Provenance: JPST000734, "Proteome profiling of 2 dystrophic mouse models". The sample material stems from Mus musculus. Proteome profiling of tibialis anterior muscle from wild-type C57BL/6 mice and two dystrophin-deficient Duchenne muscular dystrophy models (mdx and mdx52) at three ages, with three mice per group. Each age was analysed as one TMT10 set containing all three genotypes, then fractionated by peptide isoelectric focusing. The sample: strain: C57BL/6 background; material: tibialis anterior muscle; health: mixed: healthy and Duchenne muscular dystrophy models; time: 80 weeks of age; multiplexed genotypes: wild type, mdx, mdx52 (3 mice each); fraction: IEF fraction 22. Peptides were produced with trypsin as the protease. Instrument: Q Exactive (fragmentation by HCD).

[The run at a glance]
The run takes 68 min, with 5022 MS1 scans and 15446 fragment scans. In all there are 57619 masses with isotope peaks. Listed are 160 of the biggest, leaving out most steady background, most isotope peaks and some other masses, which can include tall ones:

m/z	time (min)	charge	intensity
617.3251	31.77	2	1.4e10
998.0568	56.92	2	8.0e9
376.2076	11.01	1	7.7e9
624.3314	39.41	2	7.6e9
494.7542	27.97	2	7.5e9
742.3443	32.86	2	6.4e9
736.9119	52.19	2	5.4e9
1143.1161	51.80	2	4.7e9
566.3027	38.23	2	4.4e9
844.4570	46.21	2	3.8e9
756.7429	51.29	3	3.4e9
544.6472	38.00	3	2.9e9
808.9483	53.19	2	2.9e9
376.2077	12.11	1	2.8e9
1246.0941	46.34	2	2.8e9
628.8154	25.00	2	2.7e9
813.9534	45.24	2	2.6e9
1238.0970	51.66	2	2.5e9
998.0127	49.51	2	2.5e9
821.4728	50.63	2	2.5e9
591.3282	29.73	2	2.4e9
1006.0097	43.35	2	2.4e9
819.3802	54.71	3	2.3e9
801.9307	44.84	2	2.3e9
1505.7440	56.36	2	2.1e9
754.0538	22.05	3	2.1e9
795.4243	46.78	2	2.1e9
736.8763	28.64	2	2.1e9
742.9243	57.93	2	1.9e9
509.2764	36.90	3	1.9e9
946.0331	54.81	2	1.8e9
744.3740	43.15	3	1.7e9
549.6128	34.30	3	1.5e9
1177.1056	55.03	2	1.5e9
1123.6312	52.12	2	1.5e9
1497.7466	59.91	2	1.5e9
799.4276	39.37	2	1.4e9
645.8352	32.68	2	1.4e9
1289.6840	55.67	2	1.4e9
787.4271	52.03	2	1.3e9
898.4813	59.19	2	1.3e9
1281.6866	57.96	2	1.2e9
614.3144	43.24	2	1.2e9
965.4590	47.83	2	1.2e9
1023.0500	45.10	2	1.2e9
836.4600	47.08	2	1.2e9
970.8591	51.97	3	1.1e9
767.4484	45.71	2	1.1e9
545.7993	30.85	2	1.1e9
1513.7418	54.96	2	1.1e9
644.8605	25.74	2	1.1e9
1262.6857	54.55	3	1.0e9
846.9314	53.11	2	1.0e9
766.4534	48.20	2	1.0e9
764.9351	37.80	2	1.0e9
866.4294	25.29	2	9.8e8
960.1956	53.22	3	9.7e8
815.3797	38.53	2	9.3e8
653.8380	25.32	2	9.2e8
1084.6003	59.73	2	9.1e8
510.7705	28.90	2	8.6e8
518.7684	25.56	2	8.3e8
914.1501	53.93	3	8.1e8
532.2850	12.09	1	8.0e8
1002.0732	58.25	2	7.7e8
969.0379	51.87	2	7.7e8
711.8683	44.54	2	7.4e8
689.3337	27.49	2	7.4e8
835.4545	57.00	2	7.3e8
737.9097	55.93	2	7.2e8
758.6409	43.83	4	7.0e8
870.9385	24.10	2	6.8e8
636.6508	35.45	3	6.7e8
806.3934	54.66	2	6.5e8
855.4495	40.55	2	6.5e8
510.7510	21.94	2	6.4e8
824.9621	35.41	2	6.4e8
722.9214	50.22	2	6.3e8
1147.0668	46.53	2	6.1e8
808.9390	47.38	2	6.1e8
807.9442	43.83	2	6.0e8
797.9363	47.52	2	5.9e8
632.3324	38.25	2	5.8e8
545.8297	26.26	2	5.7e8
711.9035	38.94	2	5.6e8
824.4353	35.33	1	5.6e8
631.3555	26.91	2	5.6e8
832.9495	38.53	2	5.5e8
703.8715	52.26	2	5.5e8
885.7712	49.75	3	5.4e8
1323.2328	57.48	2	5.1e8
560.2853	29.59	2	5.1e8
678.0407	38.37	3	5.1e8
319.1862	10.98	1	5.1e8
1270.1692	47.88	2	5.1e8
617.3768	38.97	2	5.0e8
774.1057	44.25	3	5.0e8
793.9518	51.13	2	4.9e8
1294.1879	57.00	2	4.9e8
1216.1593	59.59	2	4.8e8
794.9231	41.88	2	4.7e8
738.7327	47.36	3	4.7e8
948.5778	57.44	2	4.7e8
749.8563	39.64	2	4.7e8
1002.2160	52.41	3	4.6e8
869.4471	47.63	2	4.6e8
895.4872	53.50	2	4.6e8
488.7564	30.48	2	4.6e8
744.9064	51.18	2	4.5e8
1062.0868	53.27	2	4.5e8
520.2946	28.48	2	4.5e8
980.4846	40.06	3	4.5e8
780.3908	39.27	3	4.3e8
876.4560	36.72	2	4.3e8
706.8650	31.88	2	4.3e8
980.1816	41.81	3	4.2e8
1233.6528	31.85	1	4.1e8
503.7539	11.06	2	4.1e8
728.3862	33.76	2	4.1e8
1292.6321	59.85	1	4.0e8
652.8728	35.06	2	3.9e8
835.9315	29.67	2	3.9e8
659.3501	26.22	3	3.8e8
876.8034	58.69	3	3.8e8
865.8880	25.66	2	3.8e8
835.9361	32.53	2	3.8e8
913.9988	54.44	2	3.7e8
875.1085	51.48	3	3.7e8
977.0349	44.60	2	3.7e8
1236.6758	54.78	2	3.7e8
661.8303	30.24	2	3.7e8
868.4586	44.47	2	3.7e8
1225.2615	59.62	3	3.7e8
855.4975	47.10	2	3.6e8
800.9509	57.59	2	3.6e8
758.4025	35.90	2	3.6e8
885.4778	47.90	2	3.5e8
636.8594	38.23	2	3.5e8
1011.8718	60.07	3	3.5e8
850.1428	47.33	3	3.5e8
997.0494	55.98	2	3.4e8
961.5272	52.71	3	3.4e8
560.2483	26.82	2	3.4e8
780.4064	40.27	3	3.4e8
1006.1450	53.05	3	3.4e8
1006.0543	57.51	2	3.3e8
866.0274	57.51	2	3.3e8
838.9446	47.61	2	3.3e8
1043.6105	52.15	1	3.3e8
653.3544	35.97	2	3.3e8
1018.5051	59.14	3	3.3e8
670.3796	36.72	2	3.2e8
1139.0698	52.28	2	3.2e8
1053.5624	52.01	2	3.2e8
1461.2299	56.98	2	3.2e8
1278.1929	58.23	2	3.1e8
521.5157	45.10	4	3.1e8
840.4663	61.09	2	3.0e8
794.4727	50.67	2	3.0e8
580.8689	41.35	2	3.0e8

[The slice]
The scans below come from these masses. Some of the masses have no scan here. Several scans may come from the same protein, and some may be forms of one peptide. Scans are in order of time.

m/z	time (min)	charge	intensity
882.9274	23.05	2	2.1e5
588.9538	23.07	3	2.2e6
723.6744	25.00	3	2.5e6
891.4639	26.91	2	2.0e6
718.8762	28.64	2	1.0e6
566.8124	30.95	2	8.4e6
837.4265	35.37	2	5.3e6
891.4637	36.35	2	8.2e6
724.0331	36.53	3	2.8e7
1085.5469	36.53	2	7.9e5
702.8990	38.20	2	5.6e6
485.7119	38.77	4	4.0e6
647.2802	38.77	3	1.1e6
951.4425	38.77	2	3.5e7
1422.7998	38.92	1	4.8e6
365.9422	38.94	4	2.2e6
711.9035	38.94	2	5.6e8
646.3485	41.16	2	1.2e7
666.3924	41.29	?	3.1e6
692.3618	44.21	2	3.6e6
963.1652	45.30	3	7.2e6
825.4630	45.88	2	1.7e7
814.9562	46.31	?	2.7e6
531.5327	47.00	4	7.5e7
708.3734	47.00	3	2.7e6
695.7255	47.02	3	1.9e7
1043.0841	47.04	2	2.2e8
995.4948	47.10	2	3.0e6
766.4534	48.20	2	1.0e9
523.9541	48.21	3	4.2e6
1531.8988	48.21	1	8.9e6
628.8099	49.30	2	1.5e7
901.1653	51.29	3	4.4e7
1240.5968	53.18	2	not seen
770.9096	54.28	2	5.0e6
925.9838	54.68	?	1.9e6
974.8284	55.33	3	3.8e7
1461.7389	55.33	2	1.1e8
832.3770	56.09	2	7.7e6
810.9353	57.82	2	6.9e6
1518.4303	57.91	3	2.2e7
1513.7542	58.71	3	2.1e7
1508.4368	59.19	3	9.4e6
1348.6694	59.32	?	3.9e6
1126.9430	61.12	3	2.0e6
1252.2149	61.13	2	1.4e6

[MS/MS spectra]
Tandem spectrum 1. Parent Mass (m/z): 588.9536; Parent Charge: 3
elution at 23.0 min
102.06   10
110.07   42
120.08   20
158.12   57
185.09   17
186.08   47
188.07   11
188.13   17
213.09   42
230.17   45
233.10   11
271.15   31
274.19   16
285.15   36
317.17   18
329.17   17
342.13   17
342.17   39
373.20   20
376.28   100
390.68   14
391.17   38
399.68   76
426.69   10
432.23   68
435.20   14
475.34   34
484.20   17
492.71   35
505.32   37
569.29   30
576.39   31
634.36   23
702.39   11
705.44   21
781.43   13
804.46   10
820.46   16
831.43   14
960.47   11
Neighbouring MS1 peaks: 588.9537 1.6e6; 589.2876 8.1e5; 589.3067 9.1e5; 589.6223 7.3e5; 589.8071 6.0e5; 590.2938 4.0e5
Candidate peptides:
  [+229.1629]-SDHNDADFEEK[+229.1629], very high
From: Ubiquitin-associated protein 2-like (Ubap2l, Q80X50)
Identified fragments: 376.28: y1 | 399.68: b5++ | 432.23: b2 | 230.17: tag ion | 110.07: H immonium | 342.17: b4++ | 391.17: b5-NH3++ | 505.32: y2 | 285.15: b3++ | 492.71: b7++ | 569.29: b3 | 634.36: y3 | 120.08: F immonium | 484.20: b7-NH3++ | 435.20: b6++ | 390.68: b5-H2O++ | 781.43: y4 | 426.69: b6-NH3++ | 102.06: E immonium

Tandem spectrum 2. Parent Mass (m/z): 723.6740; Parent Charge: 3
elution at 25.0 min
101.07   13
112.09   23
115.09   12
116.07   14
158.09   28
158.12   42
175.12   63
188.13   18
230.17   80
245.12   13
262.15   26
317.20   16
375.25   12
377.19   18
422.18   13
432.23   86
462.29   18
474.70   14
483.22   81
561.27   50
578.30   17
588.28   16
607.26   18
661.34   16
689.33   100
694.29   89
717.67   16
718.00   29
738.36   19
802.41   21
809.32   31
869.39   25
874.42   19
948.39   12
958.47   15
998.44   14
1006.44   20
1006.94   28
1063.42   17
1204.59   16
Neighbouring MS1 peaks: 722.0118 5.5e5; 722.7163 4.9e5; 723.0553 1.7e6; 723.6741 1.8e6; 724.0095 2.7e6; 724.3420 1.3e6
Candidate peptides:
  [+229.1629]-SDEQLSSLDRDSGQC[+57.0215]SR, very high
From: CRK SH3-binding GNRP (Rapgef1, Q3UHC1)
Identified fragments: 689.33: b4 | 694.29: y6 | 432.23: b2 | 483.22: y8++ | 230.17: tag ion | 175.12: y1 | 561.27: b3 | 809.32: y7 | 718.00: prec-NH3+++ | 158.09: y1-NH3 | 262.15: y2 | 869.39: y15++ | 112.09: R-NH3 immonium | 802.41: b5 | 874.42: b14++ | 738.36: b11++ | 607.26: y5 | 1063.42: y9-NH3 | 661.34: a4 | 717.67: prec-H2O+++ | 317.20: b1 | 1204.59: b9 | 958.47: b7-H2O | 474.70: y8-NH3++ | 422.18: y3 | 101.07: Q immonium | 245.12: y2-NH3 | 948.39: y8-NH3

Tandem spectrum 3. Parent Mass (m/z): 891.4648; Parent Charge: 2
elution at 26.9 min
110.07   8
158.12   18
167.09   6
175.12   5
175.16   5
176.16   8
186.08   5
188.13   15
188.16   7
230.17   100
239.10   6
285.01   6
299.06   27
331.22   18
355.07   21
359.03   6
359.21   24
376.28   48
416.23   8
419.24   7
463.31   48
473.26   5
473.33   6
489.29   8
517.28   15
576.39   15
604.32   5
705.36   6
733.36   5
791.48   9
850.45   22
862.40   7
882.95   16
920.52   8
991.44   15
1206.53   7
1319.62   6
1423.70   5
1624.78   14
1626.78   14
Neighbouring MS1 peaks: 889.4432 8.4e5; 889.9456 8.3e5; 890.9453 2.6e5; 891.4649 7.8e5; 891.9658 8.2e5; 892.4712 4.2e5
Candidate peptides:
  [+229.1629]-EGTSEEETNLSK[+229.1629], very high
From: Carboxylic ester hydrolase (Ces1b, D3Z5G7)
Identified fragments: 230.17: tag ion | 376.28: y1 | 463.31: y2 | 359.21: b1 | 331.22: a1 | 882.95: prec-NH3++ | 517.28: b3 | 576.39: y3 | 991.44: b7 | 791.48: y5 | 416.23: b2 | 489.29: a3 | 920.52: y6 | 1206.53: b9 | 862.40: b6 | 1319.62: b10 | 705.36: a5 | 733.36: b5 | 604.32: b4

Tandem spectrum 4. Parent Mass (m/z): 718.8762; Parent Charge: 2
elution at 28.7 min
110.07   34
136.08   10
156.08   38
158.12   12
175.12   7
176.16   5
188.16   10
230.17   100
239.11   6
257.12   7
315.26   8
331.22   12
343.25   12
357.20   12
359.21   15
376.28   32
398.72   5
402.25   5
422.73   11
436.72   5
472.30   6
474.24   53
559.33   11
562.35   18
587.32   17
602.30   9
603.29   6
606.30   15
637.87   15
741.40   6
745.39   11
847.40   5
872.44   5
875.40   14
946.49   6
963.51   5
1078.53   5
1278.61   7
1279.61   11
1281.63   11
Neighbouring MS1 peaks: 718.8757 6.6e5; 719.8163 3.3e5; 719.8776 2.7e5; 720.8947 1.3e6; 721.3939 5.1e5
Candidate peptides:
  [+229.1629]-EDQGSEWK[+229.1629], very high
From: Neuropilin-2 (Nrp2, O35375)
Identified fragments: 230.17: tag ion | 474.24: b2 | 376.28: y1 | 562.35: y2 | 359.21: b1 | 875.40: b6 | 331.22: a1 | 602.30: b3 | 946.49: y6-NH3 | 847.40: a6 | 963.51: y6 | 1078.53: y7

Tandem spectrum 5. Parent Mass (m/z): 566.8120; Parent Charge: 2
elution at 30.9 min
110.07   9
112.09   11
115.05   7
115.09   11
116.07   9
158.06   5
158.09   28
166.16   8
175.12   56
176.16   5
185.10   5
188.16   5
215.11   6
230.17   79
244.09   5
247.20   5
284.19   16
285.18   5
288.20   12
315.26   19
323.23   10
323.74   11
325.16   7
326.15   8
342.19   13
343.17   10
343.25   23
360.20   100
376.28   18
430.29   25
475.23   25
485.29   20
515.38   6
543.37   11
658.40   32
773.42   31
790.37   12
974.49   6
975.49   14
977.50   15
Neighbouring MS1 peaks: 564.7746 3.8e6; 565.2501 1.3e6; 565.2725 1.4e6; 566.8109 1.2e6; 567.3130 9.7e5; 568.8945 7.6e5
Candidate peptides:
  [+229.1629]-LSIDDQGR, very high
From: Tetratricopeptide repeat protein 4 (Ttc4, Q8R3H9)
Identified fragments: 360.20: y3 | 230.17: tag ion | 175.12: y1 | 658.40: b4 | 773.42: b5 | 158.09: y1-NH3 | 430.29: b2 | 475.23: y4 | 343.25: b1 | 315.26: a1 | 342.19: y3-H2O | 790.37: y7 | 112.09: R-NH3 immonium | 543.37: b3 | 343.17: y3-NH3 | 515.38: a3 | 215.11: y2-NH3 | 244.09: int DQ

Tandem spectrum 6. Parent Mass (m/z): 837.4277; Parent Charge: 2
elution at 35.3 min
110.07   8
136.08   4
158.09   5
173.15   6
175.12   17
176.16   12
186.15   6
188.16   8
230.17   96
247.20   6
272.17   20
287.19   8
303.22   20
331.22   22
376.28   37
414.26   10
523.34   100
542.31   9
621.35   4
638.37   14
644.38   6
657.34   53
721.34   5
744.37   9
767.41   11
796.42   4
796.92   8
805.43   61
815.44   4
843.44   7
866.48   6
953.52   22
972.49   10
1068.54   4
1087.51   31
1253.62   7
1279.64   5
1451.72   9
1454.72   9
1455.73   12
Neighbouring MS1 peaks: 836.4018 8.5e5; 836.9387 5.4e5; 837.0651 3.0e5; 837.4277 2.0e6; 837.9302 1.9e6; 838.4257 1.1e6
Candidate peptides:
  [+229.1629]-TM[+15.9949]QDSVEDFK[+229.1629], very high
Identified fragments: 523.34: y2 | 230.17: tag ion | 805.43: prec-CH4SO++ | 657.34: b4-CH4SO | 376.28: y1 | 1087.51: b8-CH4SO | 331.22: b1 | 953.52: y6 | 303.22: a1 | 638.37: y3 | 767.41: y4 | 414.26: b2-CH4SO | 972.49: b7-CH4SO | 744.37: b5-CH4SO | 542.31: b3-CH4SO | 843.44: b6-CH4SO | 866.48: y5 | 721.34: b4 | 1279.64: y9-CH4SO | 1068.54: y7 | 621.35: y3-NH3

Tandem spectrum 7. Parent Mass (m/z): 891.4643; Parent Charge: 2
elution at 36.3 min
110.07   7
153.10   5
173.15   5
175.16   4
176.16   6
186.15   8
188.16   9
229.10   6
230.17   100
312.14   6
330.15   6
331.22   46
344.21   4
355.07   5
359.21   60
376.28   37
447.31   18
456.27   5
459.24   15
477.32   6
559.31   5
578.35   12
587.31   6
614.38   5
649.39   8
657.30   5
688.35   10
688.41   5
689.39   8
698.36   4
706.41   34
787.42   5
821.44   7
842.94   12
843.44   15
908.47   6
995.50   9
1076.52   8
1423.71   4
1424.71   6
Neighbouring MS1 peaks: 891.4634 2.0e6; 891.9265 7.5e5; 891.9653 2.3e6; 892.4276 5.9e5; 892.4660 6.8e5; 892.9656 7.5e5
Candidate peptides:
  [+229.1629]-EPMTVSSDQMAK[+229.1629], very high
From: Carbonic anhydrase 3 (Ca3, P16015)
Identified fragments: 230.17: tag ion | 359.21: b1 | 331.22: a1 | 376.28: y1 | 706.41: y4 | 447.31: y2 | 578.35: y3 | 688.35: b4 | 995.50: y7 | 689.39: y4-NH3 | 1076.52: b8 | 821.44: y5 | 908.47: y6 | 312.14: int PMT-H2O | 330.15: int PMT | 229.10: int PM | 587.31: b3 | 1424.71: y11 isotope | 559.31: a3 | 688.41: y4-H2O | 456.27: b2 | 787.42: b5 | 1423.71: y11

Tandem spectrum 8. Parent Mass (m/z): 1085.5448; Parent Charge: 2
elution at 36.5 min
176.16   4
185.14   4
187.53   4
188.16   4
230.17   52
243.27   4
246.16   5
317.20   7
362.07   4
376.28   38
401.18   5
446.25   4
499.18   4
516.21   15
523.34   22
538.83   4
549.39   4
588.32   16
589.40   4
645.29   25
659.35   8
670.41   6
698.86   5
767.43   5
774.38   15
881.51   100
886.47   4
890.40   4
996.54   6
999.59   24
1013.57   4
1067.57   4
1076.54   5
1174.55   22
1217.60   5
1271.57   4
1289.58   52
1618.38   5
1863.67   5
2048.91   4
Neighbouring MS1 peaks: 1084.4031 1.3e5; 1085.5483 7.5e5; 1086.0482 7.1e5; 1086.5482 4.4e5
Candidate peptides:
  [+229.1629]-SEAAADREDDPNFFK[+229.1629], very high
From: Glutamate dehydrogenase 1, mitochondrial (Glud1, P26443)
Identified fragments: 881.51: y5 | 1289.58: b10 | 230.17: tag ion | 376.28: y1 | 645.29: b10++ | 523.34: y2 | 1174.55: b9 | 588.32: b4 | 516.21: int DRED | 774.38: b6 | 659.35: b5 | 317.20: b1 | 670.41: y3 | 996.54: y6 | 767.43: y4-NH3 | 1076.54: prec-H2O++ | 401.18: int DRE | 698.86: y9++ | 1271.57: b10-H2O | 446.25: b2

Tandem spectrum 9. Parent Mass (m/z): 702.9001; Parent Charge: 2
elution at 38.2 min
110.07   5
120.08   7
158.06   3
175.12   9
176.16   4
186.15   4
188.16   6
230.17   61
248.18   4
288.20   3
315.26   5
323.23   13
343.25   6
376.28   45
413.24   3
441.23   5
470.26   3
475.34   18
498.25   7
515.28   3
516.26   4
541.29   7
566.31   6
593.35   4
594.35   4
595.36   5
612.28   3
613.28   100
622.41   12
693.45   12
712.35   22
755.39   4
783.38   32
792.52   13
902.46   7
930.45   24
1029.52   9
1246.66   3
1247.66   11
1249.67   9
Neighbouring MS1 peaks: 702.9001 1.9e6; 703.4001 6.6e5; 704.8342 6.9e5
Candidate peptides:
  [+229.1629]-D[-18.0106]GGGDVAFVK[+229.1629], moderate
From: Serotransferrin (Tf, Q921I1), if the peptide is right
Identified fragments: 613.28: b5 | 230.17: tag ion | 376.28: y1 | 783.38: b7 | 930.45: b8 | 712.35: b6 | 475.34: y2 | 792.52: y5 | 693.45: y4 | 622.41: y3 | 1029.52: b9 | 902.46: a8 | 120.08: F immonium | 498.25: b4 | 441.23: b3 | 755.39: a7 | 413.24: a3 | 470.26: a4

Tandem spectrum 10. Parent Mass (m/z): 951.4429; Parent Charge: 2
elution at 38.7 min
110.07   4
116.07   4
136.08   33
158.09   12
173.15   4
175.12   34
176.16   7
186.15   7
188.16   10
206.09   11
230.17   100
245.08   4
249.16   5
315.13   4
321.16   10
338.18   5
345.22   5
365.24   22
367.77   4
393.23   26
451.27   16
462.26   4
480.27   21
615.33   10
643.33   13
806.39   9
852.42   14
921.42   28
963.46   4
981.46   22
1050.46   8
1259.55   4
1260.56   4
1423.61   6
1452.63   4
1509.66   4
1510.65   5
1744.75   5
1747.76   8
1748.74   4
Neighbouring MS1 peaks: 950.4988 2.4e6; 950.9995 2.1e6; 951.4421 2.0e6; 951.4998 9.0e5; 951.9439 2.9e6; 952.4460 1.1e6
Candidate peptides:
  [+229.1629]-YSYYDESQGEIYR, very high
From: Protein MEMO1 (Memo1, Q91VH6)
Identified fragments: 230.17: tag ion | 175.12: y1 | 136.08: Y immonium | 921.42: b5 | 393.23: b1 | 365.24: a1 | 981.46: y8 | 480.27: b2 | 451.27: y3 | 852.42: y7 | 643.33: b3 | 158.09: y1-NH3 | 615.33: a3 | 321.16: y2-NH3 | 806.39: b4 | 1050.46: b6 | 1510.65: y12 isotope | 338.18: y2 | 1509.66: y12 | 315.13: int QGE | 462.26: b2-H2O | 1260.56: y10 isotope | 963.46: y8-H2O | 245.08: int DE | 1259.55: y10

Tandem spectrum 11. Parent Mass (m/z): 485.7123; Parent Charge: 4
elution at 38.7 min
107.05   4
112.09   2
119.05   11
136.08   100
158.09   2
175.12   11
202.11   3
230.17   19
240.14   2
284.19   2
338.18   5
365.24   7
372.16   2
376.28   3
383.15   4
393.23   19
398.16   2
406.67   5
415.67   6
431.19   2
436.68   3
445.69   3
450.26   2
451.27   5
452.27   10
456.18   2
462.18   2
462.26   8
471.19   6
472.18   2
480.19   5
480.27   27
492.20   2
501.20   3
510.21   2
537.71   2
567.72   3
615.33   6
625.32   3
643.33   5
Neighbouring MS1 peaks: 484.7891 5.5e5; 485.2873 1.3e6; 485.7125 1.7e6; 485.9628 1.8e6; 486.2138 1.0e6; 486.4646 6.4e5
Against scan 10, this peptide measures about 37.95 Da heavier. Shared peaks include scan 10's b1, b2, b3, y1, y2 and y3.
Candidate peptides:
  [+229.1629]-YSYYDESQGEIYR + a calcium ion in place of two protons (+37.947 Da) (site open), high
From: Protein MEMO1 (Memo1, Q91VH6)
Identified fragments: 136.08: Y immonium | 480.27: b2 | 393.23: b1 | 230.17: tag ion | 175.12: y1 | 452.27: a2 | 462.26: b2-H2O | 365.24: a1 | 615.33: a3 | 338.18: y2 | 643.33: b3 | 451.27: y3 | 501.20: y8-H2O++ | 445.69: y7++ | 436.68: y7-H2O++ | 625.32: b3-H2O | 567.72: y9++ | 112.09: R-NH3 immonium | 510.21: y8++ | 158.09: y1-NH3

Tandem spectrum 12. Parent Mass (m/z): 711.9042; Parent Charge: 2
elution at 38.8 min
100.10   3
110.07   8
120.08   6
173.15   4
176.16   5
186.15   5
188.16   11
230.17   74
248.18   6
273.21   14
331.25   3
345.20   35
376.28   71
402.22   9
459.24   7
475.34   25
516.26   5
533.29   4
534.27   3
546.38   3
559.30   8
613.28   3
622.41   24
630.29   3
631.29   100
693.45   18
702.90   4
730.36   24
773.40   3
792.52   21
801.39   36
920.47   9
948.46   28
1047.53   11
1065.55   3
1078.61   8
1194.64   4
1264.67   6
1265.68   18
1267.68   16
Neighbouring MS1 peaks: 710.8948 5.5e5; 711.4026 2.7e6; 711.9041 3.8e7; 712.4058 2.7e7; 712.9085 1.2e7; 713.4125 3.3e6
Candidate peptides:
  [+229.1629]-DGGGDVAFVK[+229.1629], very high
From: Serotransferrin (Tf, Q921I1)
Identified fragments: 631.29: b5 | 230.17: tag ion | 376.28: y1 | 801.39: b7 | 345.20: b1 | 948.46: b8 | 475.34: y2 | 622.41: y3 | 730.36: b6 | 792.52: y5 | 693.45: y4 | 1047.53: b9 | 920.47: a8 | 402.22: b2 | 1078.61: y9 | 459.24: b3 | 120.08: F immonium | 516.26: b4 | 702.90: prec-H2O++ | 773.40: a7 | 613.28: b5-H2O

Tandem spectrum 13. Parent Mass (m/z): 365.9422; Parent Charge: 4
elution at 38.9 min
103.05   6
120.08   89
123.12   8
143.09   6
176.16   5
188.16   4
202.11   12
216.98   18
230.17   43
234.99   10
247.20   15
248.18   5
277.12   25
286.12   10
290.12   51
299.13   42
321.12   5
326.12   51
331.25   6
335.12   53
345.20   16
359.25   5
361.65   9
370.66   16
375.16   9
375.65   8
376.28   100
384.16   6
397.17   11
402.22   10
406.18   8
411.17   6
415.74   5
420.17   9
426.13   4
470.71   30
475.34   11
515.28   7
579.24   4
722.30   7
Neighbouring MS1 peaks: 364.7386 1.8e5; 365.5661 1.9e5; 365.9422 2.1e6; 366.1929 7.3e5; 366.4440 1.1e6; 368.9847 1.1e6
Candidate peptides:
  [+229.1629]-DGGGDVAFVK[+229.1629], carrying a calcium ion in place of two protons (+37.947 Da) at an undetermined site, low
From: Serotransferrin (Tf, Q921I1), if the peptide is right
Identified fragments: 376.28: y1 | 120.08: F immonium | 230.17: tag ion | 345.20: b1 | 475.34: y2 | 402.22: b2 | 359.25: y1-NH3

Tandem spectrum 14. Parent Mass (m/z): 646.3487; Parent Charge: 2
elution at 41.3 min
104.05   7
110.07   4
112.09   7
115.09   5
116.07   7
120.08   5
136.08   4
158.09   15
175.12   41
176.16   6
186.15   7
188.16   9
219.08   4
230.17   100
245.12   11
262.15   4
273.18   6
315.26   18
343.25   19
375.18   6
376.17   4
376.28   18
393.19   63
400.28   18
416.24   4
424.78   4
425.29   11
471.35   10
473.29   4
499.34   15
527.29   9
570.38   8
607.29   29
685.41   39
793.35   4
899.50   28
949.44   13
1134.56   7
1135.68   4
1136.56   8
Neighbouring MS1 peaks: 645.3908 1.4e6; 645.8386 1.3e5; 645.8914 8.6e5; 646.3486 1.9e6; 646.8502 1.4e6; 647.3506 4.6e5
Candidate peptides:
  [+229.1629]-IGVADVDMSR, very high
From: SPRY domain-containing protein 4 (Spryd4, Q91WK1)
Identified fragments: 230.17: tag ion | 393.19: y3 | 175.12: y1 | 685.41: b5 | 607.29: y5 | 899.50: b7 | 343.25: b1 | 315.26: a1 | 400.28: b2 | 158.09: y1-NH3 | 499.34: b3 | 949.44: y9 | 245.12: y2-NH3 | 471.35: a3 | 570.38: b4 | 112.09: R-NH3 immonium | 104.05: M immonium | 375.18: y3-H2O | 262.15: y2 | 793.35: y7 | 219.08: int MS | 376.17: y3-NH3

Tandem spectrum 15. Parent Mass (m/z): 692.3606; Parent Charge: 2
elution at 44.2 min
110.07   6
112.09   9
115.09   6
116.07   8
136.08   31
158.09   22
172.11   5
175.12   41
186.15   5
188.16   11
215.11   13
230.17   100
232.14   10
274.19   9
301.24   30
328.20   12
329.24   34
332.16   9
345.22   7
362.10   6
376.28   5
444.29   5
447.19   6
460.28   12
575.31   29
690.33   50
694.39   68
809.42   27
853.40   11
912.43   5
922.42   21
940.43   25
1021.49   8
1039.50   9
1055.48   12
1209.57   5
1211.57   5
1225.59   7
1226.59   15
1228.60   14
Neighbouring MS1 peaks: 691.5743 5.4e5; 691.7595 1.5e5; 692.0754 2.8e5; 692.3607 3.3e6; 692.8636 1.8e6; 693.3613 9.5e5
Candidate peptides:
  [+229.1629]-VMDDYSVIGR, very high
From: Selenocysteine-specific elongation factor (Eefsec, Q9JHW4)
Identified fragments: 230.17: tag ion | 694.39: y6 | 690.33: b4 | 175.12: y1 | 329.24: b1 | 136.08: Y immonium | 301.24: a1 | 575.31: b3 | 809.42: y7 | 940.43: b6 | 158.09: y1-NH3 | 922.42: b6-H2O | 215.11: y2-NH3 | 460.28: b2 | 1055.48: y9 | 328.20: y3-NH3 | 853.40: b5 | 232.14: y2 | 1039.50: b7 | 112.09: R-NH3 immonium | 1021.49: b7-H2O | 345.22: y3 | 362.10: int MDD | 912.43: a6 | 444.29: y4

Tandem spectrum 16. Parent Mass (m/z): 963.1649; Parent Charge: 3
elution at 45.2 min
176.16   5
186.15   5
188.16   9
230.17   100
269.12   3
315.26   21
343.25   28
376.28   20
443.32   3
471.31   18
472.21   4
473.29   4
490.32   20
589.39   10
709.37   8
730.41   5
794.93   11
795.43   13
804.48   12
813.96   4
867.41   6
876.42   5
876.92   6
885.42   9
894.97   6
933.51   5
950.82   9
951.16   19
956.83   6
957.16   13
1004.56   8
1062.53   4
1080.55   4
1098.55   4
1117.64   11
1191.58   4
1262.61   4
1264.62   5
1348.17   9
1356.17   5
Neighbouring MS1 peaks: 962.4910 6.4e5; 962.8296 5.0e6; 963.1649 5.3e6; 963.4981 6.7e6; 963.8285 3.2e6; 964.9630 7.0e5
Candidate peptides:
  [+229.1629]-ELM[+15.9949]EALQQMGYTEAIEVIQAAFR with an M+1 precursor, low
  [+229.1629]-ELMEALQQM[+15.9949]GYTEAIEVIQAAFR with an M+1 precursor, very low
  [+229.1629]-LEQAGVAETHRAYLEGAC[+57.0215]VEWLR, very low
From: Nuclear factor NF-kappa-B p105 subunit (Nfkb1, P25799), if the peptide is right
Identified fragments for the leading candidate: 230.17: tag ion | 957.16: prec-NH3+++ | 804.48: y7 | 1117.64: y10 | 956.83: prec-H2O+++ | 1264.62: y22++ | 933.51: y8

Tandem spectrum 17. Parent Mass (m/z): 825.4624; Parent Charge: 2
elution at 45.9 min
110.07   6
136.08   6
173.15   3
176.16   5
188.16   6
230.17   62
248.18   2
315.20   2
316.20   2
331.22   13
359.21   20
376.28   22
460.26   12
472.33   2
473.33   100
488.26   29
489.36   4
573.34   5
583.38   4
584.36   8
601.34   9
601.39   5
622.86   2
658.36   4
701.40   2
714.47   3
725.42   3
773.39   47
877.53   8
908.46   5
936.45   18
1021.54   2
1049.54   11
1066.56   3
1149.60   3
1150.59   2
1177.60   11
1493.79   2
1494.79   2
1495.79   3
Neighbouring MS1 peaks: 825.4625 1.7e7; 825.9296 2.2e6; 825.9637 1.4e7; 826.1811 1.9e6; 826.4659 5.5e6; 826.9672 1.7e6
Candidate peptides:
  [+229.1629]-EELGDYLQPK[+229.1629], very high
From: Large ribosomal subunit protein mL46 (Mrpl46, Q9EQI8)
Identified fragments: 473.33: y2 | 230.17: tag ion | 773.39: b5 | 488.26: b2 | 376.28: y1 | 359.21: b1 | 936.45: b6 | 331.22: a1 | 460.26: a2 | 1177.60: b8 | 1049.54: b7 | 601.34: b3 | 877.53: y5 | 584.36: y3-NH3 | 136.08: Y immonium | 908.46: a6 | 601.39: y3 | 573.34: a3 | 583.38: y3-H2O | 658.36: b4 | 714.47: y4 | 1149.60: a8 | 1021.54: a7

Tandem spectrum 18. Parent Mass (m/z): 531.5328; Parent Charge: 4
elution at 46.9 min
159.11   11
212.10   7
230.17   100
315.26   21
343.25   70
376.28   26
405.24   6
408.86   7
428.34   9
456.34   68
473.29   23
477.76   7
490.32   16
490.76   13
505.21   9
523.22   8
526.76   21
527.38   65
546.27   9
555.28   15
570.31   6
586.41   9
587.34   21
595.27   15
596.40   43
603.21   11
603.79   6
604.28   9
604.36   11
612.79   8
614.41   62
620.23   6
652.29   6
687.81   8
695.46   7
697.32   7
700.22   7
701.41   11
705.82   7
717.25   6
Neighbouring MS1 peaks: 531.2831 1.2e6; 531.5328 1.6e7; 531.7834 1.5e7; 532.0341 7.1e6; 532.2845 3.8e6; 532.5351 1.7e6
Candidate peptides:
  [+229.1629]-LIASVADDEAAVPNNK[+229.1629] + a calcium ion in place of two protons (+37.947 Da) (site open), high
From: L-lactate dehydrogenase B chain (Ldhb, P16125)
Identified fragments: 230.17: tag ion | 343.25: b1 | 456.34: b2 | 527.38: b3 | 614.41: b4 | 596.40: b4-H2O | 376.28: y1 | 473.29: y2-NH3 | 587.34: y3-NH3 | 315.26: a1 | 490.32: y2 | 555.28: y8++ | 701.41: y4 | 604.36: y3 | 428.34: a2 | 586.41: a4 | 604.28: y9-NH3++ | 546.27: y8-H2O++ | 612.79: y9++ | 695.46: b5-H2O | 705.82: y11++ | 697.32: y11-NH3++ | 212.10: int PN | 603.79: y9-H2O++

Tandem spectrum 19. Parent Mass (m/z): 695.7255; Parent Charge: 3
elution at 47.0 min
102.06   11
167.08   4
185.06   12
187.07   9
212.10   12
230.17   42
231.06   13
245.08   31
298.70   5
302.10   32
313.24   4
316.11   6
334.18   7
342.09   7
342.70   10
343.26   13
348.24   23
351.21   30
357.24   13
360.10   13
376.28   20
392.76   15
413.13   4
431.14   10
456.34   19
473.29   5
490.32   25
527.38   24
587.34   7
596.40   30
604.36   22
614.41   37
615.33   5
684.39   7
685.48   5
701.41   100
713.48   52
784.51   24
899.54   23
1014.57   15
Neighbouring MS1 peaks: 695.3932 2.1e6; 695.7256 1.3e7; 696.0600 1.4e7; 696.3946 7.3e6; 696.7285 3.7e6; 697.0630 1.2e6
Against scan 18, this peptide measures about 37.95 Da lighter. Shared peaks include scan 18's b1, b2, b3, b4, y1, y2, y3 and y4.
Candidate peptides:
  [+229.1629]-LIASVADDEAAVPNNK[+229.1629], very high
From: L-lactate dehydrogenase B chain (Ldhb, P16125)
Identified fragments: 701.41: y4 | 713.48: b5 | 230.17: tag ion | 614.41: b4 | 302.10: int ADD | 245.08: int DE | 351.21: y4++ | 596.40: b4-H2O | 490.32: y2 | 527.38: b3 | 784.51: b6 | 899.54: b7 | 604.36: y3 | 376.28: y1 | 456.34: b2 | 1014.57: b8 | 343.26: b1 | 360.10: int DDE | 231.06: int DD | 212.10: int PN | 102.06: E immonium | 431.14: int ADDE | 342.70: y4-NH3++ | 187.07: int AD | 684.39: y4-NH3 | 342.09: int DDE-H2O | 587.34: y3-NH3 | 316.11: int DEA | 473.29: y2-NH3 | 685.48: a5

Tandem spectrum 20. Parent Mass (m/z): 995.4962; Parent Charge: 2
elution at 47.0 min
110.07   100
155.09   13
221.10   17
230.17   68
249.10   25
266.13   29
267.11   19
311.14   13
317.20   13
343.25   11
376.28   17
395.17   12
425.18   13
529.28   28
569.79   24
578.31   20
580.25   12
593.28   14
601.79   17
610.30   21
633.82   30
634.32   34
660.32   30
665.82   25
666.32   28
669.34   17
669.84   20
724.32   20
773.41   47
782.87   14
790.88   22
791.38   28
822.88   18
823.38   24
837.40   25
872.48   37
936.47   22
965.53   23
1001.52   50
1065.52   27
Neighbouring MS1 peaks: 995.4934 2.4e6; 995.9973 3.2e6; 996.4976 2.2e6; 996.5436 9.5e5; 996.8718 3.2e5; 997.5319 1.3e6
Candidate peptides:
  [+229.1629]-SM[+15.9949]EMLVEHQAQDILT, very high
From: 26S proteasome non-ATPase regulatory subunit 13 (Psmd13, Q9WVJ2)
Identified fragments: 110.07: H immonium | 230.17: tag ion | 1001.52: b7-CH4SO | 773.41: b5-CH4SO | 872.48: b6-CH4SO | 660.32: b4-CH4SO | 529.28: b3-CH4SO | 666.32: b9++ isotope | 1065.52: b7 | 665.82: b9++ | 837.40: b5 | 823.38: b12++ isotope | 936.47: b6 | 724.32: b4 | 822.88: b12++ | 601.79: b8++ | 593.28: b3 | 317.20: b1 | 395.17: int EHQ

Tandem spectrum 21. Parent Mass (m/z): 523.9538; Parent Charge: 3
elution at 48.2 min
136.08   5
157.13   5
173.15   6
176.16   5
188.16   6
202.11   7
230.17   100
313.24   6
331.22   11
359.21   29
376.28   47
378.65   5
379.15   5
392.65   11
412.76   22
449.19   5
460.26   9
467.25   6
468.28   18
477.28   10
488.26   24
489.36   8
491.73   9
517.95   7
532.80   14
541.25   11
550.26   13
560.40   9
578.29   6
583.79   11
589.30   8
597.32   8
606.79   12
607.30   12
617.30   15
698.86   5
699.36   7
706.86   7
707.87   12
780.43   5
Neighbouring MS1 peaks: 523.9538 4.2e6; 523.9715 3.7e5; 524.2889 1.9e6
Candidate peptides: unassigned

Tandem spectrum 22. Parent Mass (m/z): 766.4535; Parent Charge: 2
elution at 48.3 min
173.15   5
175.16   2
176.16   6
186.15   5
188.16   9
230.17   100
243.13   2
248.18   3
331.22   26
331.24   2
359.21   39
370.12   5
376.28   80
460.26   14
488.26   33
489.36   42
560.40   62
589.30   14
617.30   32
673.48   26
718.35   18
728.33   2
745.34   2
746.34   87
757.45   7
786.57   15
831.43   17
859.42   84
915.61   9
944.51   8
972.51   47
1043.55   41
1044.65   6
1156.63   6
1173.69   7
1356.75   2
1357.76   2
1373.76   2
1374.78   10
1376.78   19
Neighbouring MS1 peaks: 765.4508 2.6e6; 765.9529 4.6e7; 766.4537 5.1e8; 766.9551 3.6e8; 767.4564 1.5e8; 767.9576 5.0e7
Candidate peptides:
  [+229.1629]-EEEELIALK[+229.1629], very high
From: Troponin T, fast skeletal muscle (Tnnt3, Q9QZ47) (or a close relative)
Identified fragments: 230.17: tag ion | 746.34: b4 | 859.42: b5 | 376.28: y1 | 560.40: y3 | 972.51: b6 | 489.36: y2 | 1043.55: b7 | 359.21: b1 | 488.26: b2 | 617.30: b3 | 331.22: a1 | 673.48: y4 | 718.35: a4 | 831.43: a5 | 786.57: y5 | 460.26: a2 | 589.30: a3 | 915.61: y6 | 944.51: a6 | 1173.69: y8 | 757.45: prec-H2O++ | 1044.65: y7 | 1156.63: b8 | 728.33: b4-H2O | 243.13: int EL

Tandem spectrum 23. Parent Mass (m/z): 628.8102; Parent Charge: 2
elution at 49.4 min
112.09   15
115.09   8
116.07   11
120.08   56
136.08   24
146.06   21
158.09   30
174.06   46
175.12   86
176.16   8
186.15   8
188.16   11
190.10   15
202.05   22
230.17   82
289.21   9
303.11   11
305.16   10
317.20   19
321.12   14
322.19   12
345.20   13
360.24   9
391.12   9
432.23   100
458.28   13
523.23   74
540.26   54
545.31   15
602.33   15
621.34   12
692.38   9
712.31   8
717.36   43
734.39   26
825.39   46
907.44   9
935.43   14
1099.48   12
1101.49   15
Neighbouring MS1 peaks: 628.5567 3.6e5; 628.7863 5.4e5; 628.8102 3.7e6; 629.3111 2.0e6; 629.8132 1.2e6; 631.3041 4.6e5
Candidate peptides:
  [+229.1629]-SDIGDW[+31.9898]FR, high
From: Derlin-1 (Derl1, Q99J56)
Identified fragments: 432.23: b2 | 175.12: y1 | 230.17: tag ion | 523.23: y3-NH3 | 120.08: F immonium | 540.26: y3 | 825.39: y6 | 717.36: b5 | 158.09: y1-NH3 | 317.20: b1 | 112.09: R-NH3 immonium | 545.31: b3 | 602.33: b4 | 935.43: b6 | 322.19: y2 | 305.16: y2-NH3 | 289.21: a1 | 391.12: int GDW[+31.9898] | 907.44: a6 | 712.31: y5

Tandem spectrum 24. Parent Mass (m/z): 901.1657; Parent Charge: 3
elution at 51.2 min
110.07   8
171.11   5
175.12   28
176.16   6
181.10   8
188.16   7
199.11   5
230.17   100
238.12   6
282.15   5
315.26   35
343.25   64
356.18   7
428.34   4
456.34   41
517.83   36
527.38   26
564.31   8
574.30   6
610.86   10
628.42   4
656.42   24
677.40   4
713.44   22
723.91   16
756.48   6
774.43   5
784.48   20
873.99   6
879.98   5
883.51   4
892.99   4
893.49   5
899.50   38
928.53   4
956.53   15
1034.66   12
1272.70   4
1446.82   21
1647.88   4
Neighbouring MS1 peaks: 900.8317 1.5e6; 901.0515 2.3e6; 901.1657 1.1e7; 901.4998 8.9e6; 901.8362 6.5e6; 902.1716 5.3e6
Candidate peptides:
  [+229.1629]-IIAEGAN[+0.9840]GPTTPEADK[+229.1629]IFLER, very high
From: Glutamate dehydrogenase 1, mitochondrial (Glud1, P26443)
Identified fragments: 230.17: tag ion | 343.25: b1 | 456.34: b2 | 899.50: b7 | 517.83: y6++ | 315.26: a1 | 175.12: y1 | 527.38: b3 | 656.42: b4 | 713.44: b5 | 1446.82: y10 | 784.48: b6 | 723.91: y10++ | 956.53: b8 | 1034.66: y6 | 610.86: y8++ | 181.10: int PT-H2O | 564.31: y4 | 756.48: a6 | 893.49: y14-H2O++ isotope | 774.43: y11++ | 171.11: int PT-CO | 199.11: int PT | 428.34: a2 | 628.42: a4 | 677.40: y5 | 892.99: y14-H2O++ | 883.51: int PEADK[+229.1629]I | 928.53: a8

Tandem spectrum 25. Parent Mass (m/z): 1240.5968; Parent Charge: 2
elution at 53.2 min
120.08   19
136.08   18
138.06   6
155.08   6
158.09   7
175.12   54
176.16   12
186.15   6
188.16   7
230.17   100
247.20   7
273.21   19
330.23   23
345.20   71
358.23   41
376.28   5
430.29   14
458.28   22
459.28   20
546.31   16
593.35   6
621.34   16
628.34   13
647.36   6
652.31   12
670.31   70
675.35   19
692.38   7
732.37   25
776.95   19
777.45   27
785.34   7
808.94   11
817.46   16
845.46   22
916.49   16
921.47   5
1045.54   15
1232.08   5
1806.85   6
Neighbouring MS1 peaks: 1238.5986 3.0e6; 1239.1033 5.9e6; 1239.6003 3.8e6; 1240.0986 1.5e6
Candidate peptides:
  [+229.1629]-QTSEGLAEYC[+57.0215]TLIDSSSSFR, very high
From: CRK SH3-binding GNRP (Rapgef1, Q3UHC1)
Identified fragments: 230.17: tag ion | 670.31: y6 | 175.12: y1 | 358.23: b1 | 732.37: b5 | 330.23: a1 | 845.46: b6 | 459.28: b2 | 675.35: b4 | 120.08: F immonium | 136.08: Y immonium | 817.46: a6 | 916.49: b7 | 546.31: b3 | 1045.54: b8 | 652.31: y6-H2O | 158.09: y1-NH3 | 785.34: y7 | 647.36: a4 | 1232.08: prec-NH3++

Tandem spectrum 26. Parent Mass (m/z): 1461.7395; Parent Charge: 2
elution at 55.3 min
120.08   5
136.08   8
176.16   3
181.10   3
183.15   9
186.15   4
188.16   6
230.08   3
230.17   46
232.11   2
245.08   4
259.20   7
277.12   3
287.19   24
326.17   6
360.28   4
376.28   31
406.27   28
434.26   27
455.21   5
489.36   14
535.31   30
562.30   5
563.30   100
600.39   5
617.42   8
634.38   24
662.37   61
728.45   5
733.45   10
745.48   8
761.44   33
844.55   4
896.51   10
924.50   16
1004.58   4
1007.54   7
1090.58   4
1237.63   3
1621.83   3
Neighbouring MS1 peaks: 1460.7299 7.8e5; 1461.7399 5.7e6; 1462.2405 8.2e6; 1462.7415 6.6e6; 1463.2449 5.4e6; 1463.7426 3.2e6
Candidate peptides:
  [+229.1629]-GFEVVYM[+15.9949]TEPIDEYC[+57.0215]VQQLK[+229.1629], very high
From: Heat shock protein HSP 90-beta (Hsp90ab1, P11499)
Identified fragments: 563.30: b3 | 662.37: b4 | 230.17: tag ion | 761.44: b5 | 376.28: y1 | 535.31: a3 | 406.27: a2 | 434.26: b2 | 287.19: b1 | 634.38: a4 | 924.50: b6 | 489.36: y2 | 733.45: a5 | 896.51: a6 | 745.48: y4 | 617.42: y3 | 136.08: Y immonium | 259.20: a1 | 1007.54: b7-CH4SO | 326.17: int PID | 120.08: F immonium | 728.45: y4-NH3 | 600.39: y3-NH3 | 455.21: int EPID | 245.08: int DE | 844.55: y5 | 1004.58: y6 | 1237.63: b9-CH4SO | 277.12: int FE

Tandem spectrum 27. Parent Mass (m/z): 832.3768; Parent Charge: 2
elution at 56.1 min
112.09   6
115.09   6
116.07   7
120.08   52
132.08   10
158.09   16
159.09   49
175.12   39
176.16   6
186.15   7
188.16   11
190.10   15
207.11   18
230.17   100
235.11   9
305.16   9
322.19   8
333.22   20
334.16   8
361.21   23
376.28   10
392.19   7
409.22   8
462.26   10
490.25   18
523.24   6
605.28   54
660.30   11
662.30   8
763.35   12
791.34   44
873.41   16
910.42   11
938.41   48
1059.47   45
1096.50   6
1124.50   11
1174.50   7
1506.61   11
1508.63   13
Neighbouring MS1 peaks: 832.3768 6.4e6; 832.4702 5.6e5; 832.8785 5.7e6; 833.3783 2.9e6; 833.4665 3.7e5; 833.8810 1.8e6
Candidate peptides:
  [+229.1629]-MEDGEFWMSFR, very high
From: Calpain-1 catalytic subunit (Capn1, O35350)
Identified fragments: 230.17: tag ion | 605.28: b3 | 120.08: F immonium | 159.09: W immonium | 938.41: b6 | 1059.47: y8 | 791.34: b5 | 175.12: y1 | 361.21: b1 | 333.22: a1 | 207.11: int SF-CO | 490.25: b2 | 158.09: y1-NH3 | 873.41: y6 | 763.35: a5 | 1124.50: b7 | 910.42: a6 | 462.26: a2 | 305.16: y2-NH3 | 235.11: int SF | 662.30: b4 | 322.19: y2 | 334.16: int FW | 409.22: y3 | 392.19: y3-NH3 | 1174.50: y9 | 112.09: R-NH3 immonium | 523.24: y4-NH3 | 1096.50: a7

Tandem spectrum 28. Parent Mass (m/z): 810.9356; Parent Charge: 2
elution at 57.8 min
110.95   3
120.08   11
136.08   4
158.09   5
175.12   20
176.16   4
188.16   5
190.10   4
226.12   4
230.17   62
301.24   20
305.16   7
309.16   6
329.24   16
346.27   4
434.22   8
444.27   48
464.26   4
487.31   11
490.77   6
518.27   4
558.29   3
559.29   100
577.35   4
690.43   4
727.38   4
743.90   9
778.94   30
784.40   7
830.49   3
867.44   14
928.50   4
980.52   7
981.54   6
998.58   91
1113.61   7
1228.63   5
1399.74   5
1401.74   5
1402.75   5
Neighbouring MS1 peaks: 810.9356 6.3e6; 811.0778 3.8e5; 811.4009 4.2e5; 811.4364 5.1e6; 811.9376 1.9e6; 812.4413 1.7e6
Candidate peptides:
  [+229.1629]-VDDPAGM[+15.9949]LLAAFR, very high
From: Tapasin (Tapbp, Q9R233)
Identified fragments: 559.29: b3 | 998.58: y10-CH4SO | 230.17: tag ion | 444.27: b2 | 778.94: prec-CH4SO++ | 175.12: y1 | 301.24: a1 | 329.24: b1 | 867.44: b7-CH4SO | 120.08: F immonium | 784.40: b6 | 1113.61: y11-CH4SO | 305.16: y2-NH3 | 158.09: y1-NH3 | 1228.63: y12-CH4SO | 727.38: b5 | 690.43: y6 | 226.12: int PAG | 464.26: y4 | 577.35: y5 | 830.49: y8-CH4SO

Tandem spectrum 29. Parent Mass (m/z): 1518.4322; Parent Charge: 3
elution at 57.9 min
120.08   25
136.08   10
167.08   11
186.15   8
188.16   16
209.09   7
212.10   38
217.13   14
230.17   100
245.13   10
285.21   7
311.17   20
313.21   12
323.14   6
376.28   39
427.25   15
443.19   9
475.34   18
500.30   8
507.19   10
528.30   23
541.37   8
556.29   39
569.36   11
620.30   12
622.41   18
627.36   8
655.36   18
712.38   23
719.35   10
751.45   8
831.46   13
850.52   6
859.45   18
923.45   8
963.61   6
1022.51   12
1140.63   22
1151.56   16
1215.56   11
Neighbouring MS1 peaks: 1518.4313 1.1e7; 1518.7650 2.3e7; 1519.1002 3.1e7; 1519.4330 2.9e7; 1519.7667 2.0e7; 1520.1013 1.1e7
Candidate peptides:
  [+229.1629]-M[+15.9949]NEVGFYEPFM[+15.9949]DEPNVIPNK[+229.1629]PYTEEELVEFVK[+229.1629], high
From: Calsequestrin-2 (Casq2, O09161)
Identified fragments: 230.17: tag ion | 376.28: y1 | 556.29: b3-CH4SO | 120.08: F immonium | 712.38: b5-CH4SO | 1140.63: y15++ | 311.17: int PNV | 859.45: b6-CH4SO | 475.34: y2 | 655.36: b4-CH4SO | 622.41: y3 | 1151.56: b8-CH4SO | 427.25: b2-CH4SO | 620.30: b3 | 1022.51: b7-CH4SO | 569.36: int PNK[+229.1629] | 1215.56: b8 | 719.35: b4 | 136.08: Y immonium | 507.19: int PFM[+15.9949]D | 923.45: b6 | 751.45: y4 | 850.52: y5 | 963.61: y6

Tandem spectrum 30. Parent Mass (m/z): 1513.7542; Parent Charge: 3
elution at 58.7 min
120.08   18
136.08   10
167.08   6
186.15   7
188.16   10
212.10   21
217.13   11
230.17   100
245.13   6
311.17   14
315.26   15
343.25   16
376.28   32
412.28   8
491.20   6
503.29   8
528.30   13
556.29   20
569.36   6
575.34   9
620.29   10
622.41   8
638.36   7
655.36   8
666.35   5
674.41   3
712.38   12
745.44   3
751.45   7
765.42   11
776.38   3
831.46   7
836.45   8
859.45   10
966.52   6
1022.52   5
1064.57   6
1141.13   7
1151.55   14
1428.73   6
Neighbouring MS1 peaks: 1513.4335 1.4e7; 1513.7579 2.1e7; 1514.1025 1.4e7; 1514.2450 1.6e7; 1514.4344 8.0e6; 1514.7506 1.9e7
Candidate peptides:
  [+229.1629]-M[+15.9949]NEVGFYEPFMDEPNVIPN[+0.9840]K[+229.1629]PYTEEELVEFVK[+229.1629] with an M+1 precursor, low
  [+229.1629]-M[+15.9949]NEVGFYEPFMDEPN[+0.9840]VIPNK[+229.1629]PYTEEELVEFVK[+229.1629] with an M+1 precursor, very low
From: Calsequestrin-2 (Casq2, O09161), if the peptide is right
Identified fragments for the leading candidate: 230.17: tag ion | 376.28: y1 | 556.29: b3-CH4SO | 120.08: F immonium | 1151.55: b8-CH4SO | 712.38: b5-CH4SO | 136.08: Y immonium | 620.29: b3 | 859.45: b6-CH4SO | 655.36: b4-CH4SO | 622.41: y3 | 1141.13: y15++ | 751.45: y4 | 1022.52: b7-CH4SO | 776.38: b5

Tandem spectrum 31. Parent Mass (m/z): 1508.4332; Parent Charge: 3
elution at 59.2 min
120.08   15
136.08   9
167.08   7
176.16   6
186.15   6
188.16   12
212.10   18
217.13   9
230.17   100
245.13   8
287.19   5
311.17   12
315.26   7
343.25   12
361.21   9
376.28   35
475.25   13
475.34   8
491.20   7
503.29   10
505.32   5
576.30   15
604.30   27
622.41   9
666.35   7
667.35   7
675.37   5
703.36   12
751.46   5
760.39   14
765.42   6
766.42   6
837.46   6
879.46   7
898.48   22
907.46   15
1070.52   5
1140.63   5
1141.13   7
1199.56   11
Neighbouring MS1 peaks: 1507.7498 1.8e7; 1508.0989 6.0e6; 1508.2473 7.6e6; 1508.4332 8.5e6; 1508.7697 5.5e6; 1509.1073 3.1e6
Candidate peptides:
  [+229.1629]-MNEVGFYEPFMDEPNVIPNK[+229.1629]PYTEEELVEFVK[+229.1629] with an M+2 precursor, low
  [+229.1629]-MNEVGFYEPFMDEPN[+0.9840]VIPNK[+229.1629]PYTEEELVEFVK[+229.1629] with an M+1 precursor, very low
  [+229.1629]-MNEVGFYEPFMDEPNVIPN[+0.9840]K[+229.1629]PYTEEELVEFVK[+229.1629] with an M+1 precursor, very low
From: Calsequestrin-2 (Casq2, O09161)
Identified fragments for the leading candidate: 230.17: tag ion | 376.28: y1 | 604.30: b3 | 212.10: int PN | 907.46: b6 | 120.08: F immonium | 576.30: a3 | 760.39: b5 | 475.25: b2 | 311.17: int PNV | 703.36: b4 | 1199.56: b8 | 136.08: Y immonium | 217.13: int PF-CO | 622.41: y3 | 361.21: b1 | 475.34: y2 | 245.13: int PF | 1141.13: y15++ isotope | 491.20: int PFMD | 879.46: a6 | 751.46: y4 | 1070.52: b7 | 675.37: a4 | 1140.63: y15++

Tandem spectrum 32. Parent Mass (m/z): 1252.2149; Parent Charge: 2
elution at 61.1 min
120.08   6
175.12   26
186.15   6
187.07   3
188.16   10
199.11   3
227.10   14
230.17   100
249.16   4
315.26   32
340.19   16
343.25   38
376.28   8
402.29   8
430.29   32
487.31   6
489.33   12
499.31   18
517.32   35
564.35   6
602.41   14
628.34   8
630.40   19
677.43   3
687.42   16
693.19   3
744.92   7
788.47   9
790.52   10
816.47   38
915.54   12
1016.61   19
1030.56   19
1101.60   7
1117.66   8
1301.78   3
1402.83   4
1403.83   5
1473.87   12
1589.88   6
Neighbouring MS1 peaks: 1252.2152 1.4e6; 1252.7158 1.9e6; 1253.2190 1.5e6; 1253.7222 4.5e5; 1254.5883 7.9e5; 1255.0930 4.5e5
Candidate peptides:
  [+229.1629]-LSSLGEVDATALTPELLLYIR, very high
From: Sec1 family domain-containing protein 2 (Scfd2, Q8BTY8)
Identified fragments: 230.17: tag ion | 343.25: b1 | 816.47: b6 | 517.32: b3 | 315.26: a1 | 430.29: b2 | 175.12: y1 | 630.40: b4 | 1016.61: y8 | 1030.56: b8 | 499.31: b3-H2O | 687.42: b5 | 340.19: int PEL | 602.41: a4 | 227.10: int PE | 1473.87: y13 | 489.33: a3 | 915.54: b7 | 790.52: y6 | 788.47: a6 | 402.29: a2 | 1117.66: y9 | 1101.60: b9 | 564.35: y4 | 1403.83: y12 isotope | 1402.83: y12 | 1301.78: y11 | 677.43: y5 | 199.11: int TP | 187.07: int GE

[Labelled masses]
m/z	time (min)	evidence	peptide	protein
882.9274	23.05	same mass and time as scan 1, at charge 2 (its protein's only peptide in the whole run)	[+229.1629]-SDHNDADFEEK[+229.1629]	Ubap2l (rests on one peptide)
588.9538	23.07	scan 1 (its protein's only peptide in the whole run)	[+229.1629]-SDHNDADFEEK[+229.1629]	Ubap2l (rests on one peptide)
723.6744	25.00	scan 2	[+229.1629]-SDEQLSSLDRDSGQC[+57.0215]SR	Rapgef1
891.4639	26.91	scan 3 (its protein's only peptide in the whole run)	[+229.1629]-EGTSEEETNLSK[+229.1629]	Ces1b (rests on one peptide)
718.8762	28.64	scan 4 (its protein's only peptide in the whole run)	[+229.1629]-EDQGSEWK[+229.1629]	Nrp2 (rests on one peptide)
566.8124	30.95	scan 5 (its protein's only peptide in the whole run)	[+229.1629]-LSIDDQGR	Ttc4 (rests on one peptide)
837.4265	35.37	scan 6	[+229.1629]-TM[+15.9949]QDSVEDFK[+229.1629]	-
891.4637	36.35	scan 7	[+229.1629]-EPMTVSSDQMAK[+229.1629]	Ca3
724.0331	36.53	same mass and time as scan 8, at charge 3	[+229.1629]-SEAAADREDDPNFFK[+229.1629]	Glud1
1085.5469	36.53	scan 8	[+229.1629]-SEAAADREDDPNFFK[+229.1629]	Glud1
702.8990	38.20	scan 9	[+229.1629]-D[-18.0106]GGGDVAFVK[+229.1629] (uncertain)	Tf, if the peptide is right
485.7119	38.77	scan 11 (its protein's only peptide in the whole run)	[+229.1629]-YSYYDESQGEIYR and a calcium ion in place of two protons (+37.947 Da), position not fixed by the fragments	Memo1 (rests on one peptide)
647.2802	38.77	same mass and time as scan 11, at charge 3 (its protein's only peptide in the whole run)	[+229.1629]-YSYYDESQGEIYR with a calcium ion in place of two protons (+37.947 Da) (unlocalised)	Memo1 (rests on one peptide)
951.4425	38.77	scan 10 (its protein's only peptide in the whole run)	[+229.1629]-YSYYDESQGEIYR	Memo1 (rests on one peptide)
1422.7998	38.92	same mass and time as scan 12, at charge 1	[+229.1629]-DGGGDVAFVK[+229.1629]	Tf
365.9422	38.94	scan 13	[+229.1629]-DGGGDVAFVK[+229.1629] plus a calcium ion in place of two protons (+37.947 Da), site not determined (only a guess)	Tf, if the peptide is right
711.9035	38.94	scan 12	[+229.1629]-DGGGDVAFVK[+229.1629]	Tf
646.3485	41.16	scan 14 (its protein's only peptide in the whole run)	[+229.1629]-IGVADVDMSR	Spryd4 (rests on one peptide)
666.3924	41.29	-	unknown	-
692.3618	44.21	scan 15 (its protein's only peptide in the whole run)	[+229.1629]-VMDDYSVIGR	Eefsec (rests on one peptide)
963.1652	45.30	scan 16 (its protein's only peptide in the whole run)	[+229.1629]-ELM[+15.9949]EALQQMGYTEAIEVIQAAFR with an M+1 precursor (only a guess)	Nfkb1, if the peptide is right (rests on one peptide)
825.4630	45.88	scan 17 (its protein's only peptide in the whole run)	[+229.1629]-EELGDYLQPK[+229.1629]	Mrpl46 (rests on one peptide)
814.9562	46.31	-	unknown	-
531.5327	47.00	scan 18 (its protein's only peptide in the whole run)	[+229.1629]-LIASVADDEAAVPNNK[+229.1629] + a calcium ion in place of two protons (+37.947 Da) (site open)	Ldhb (rests on one peptide)
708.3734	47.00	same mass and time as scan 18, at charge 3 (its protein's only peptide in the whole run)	[+229.1629]-LIASVADDEAAVPNNK[+229.1629] + a calcium ion in place of two protons (+37.947 Da) (site open)	Ldhb (rests on one peptide)
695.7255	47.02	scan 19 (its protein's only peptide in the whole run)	[+229.1629]-LIASVADDEAAVPNNK[+229.1629]	Ldhb (rests on one peptide)
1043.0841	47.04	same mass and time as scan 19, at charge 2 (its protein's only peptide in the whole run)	[+229.1629]-LIASVADDEAAVPNNK[+229.1629]	Ldhb (rests on one peptide)
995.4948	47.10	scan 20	[+229.1629]-SM[+15.9949]EMLVEHQAQDILT	Psmd13
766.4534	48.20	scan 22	[+229.1629]-EEEELIALK[+229.1629]	Tnnt3 (or a close relative)
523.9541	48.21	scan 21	unknown	-
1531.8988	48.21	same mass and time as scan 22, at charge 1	[+229.1629]-EEEELIALK[+229.1629]	Tnnt3 (or a close relative)
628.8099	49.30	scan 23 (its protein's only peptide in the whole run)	[+229.1629]-SDIGDW[+31.9898]FR	Derl1 (rests on one peptide)
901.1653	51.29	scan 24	[+229.1629]-IIAEGAN[+0.9840]GPTTPEADK[+229.1629]IFLER	Glud1
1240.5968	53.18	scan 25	[+229.1629]-QTSEGLAEYC[+57.0215]TLIDSSSSFR	Rapgef1
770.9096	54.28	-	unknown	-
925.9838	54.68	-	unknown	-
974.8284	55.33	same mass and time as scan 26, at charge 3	[+229.1629]-GFEVVYM[+15.9949]TEPIDEYC[+57.0215]VQQLK[+229.1629]	Hsp90ab1
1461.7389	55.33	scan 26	[+229.1629]-GFEVVYM[+15.9949]TEPIDEYC[+57.0215]VQQLK[+229.1629]	Hsp90ab1
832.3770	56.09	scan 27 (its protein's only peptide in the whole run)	[+229.1629]-MEDGEFWMSFR	Capn1 (rests on one peptide)
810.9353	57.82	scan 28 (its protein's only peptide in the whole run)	[+229.1629]-VDDPAGM[+15.9949]LLAAFR	Tapbp (rests on one peptide)
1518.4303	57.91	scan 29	[+229.1629]-M[+15.9949]NEVGFYEPFM[+15.9949]DEPNVIPNK[+229.1629]PYTEEELVEFVK[+229.1629]	Casq2
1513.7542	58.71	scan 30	[+229.1629]-M[+15.9949]NEVGFYEPFMDEPNVIPN[+0.9840]K[+229.1629]PYTEEELVEFVK[+229.1629] with an M+1 precursor (only a guess)	Casq2, if the peptide is right
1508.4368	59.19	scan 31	[+229.1629]-MNEVGFYEPFMDEPNVIPNK[+229.1629]PYTEEELVEFVK[+229.1629] with an M+2 precursor (uncertain)	Casq2
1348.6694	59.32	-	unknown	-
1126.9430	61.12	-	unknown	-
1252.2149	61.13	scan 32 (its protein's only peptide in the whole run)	[+229.1629]-LSSLGEVDATALTPELLLYIR	Scfd2 (rests on one peptide)

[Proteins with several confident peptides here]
- Scans 2 and 25: 2 peptides of CRK SH3-binding GNRP (Rapgef1, Q3UHC1). These scans cover residues 375-391 and 1096-1115 of its 1224 residues.
- Scans 8 and 24: 2 peptides of Glutamate dehydrogenase 1, mitochondrial (Glud1, P26443). These scans cover residues 54-68 and 400-420 of its 558 residues.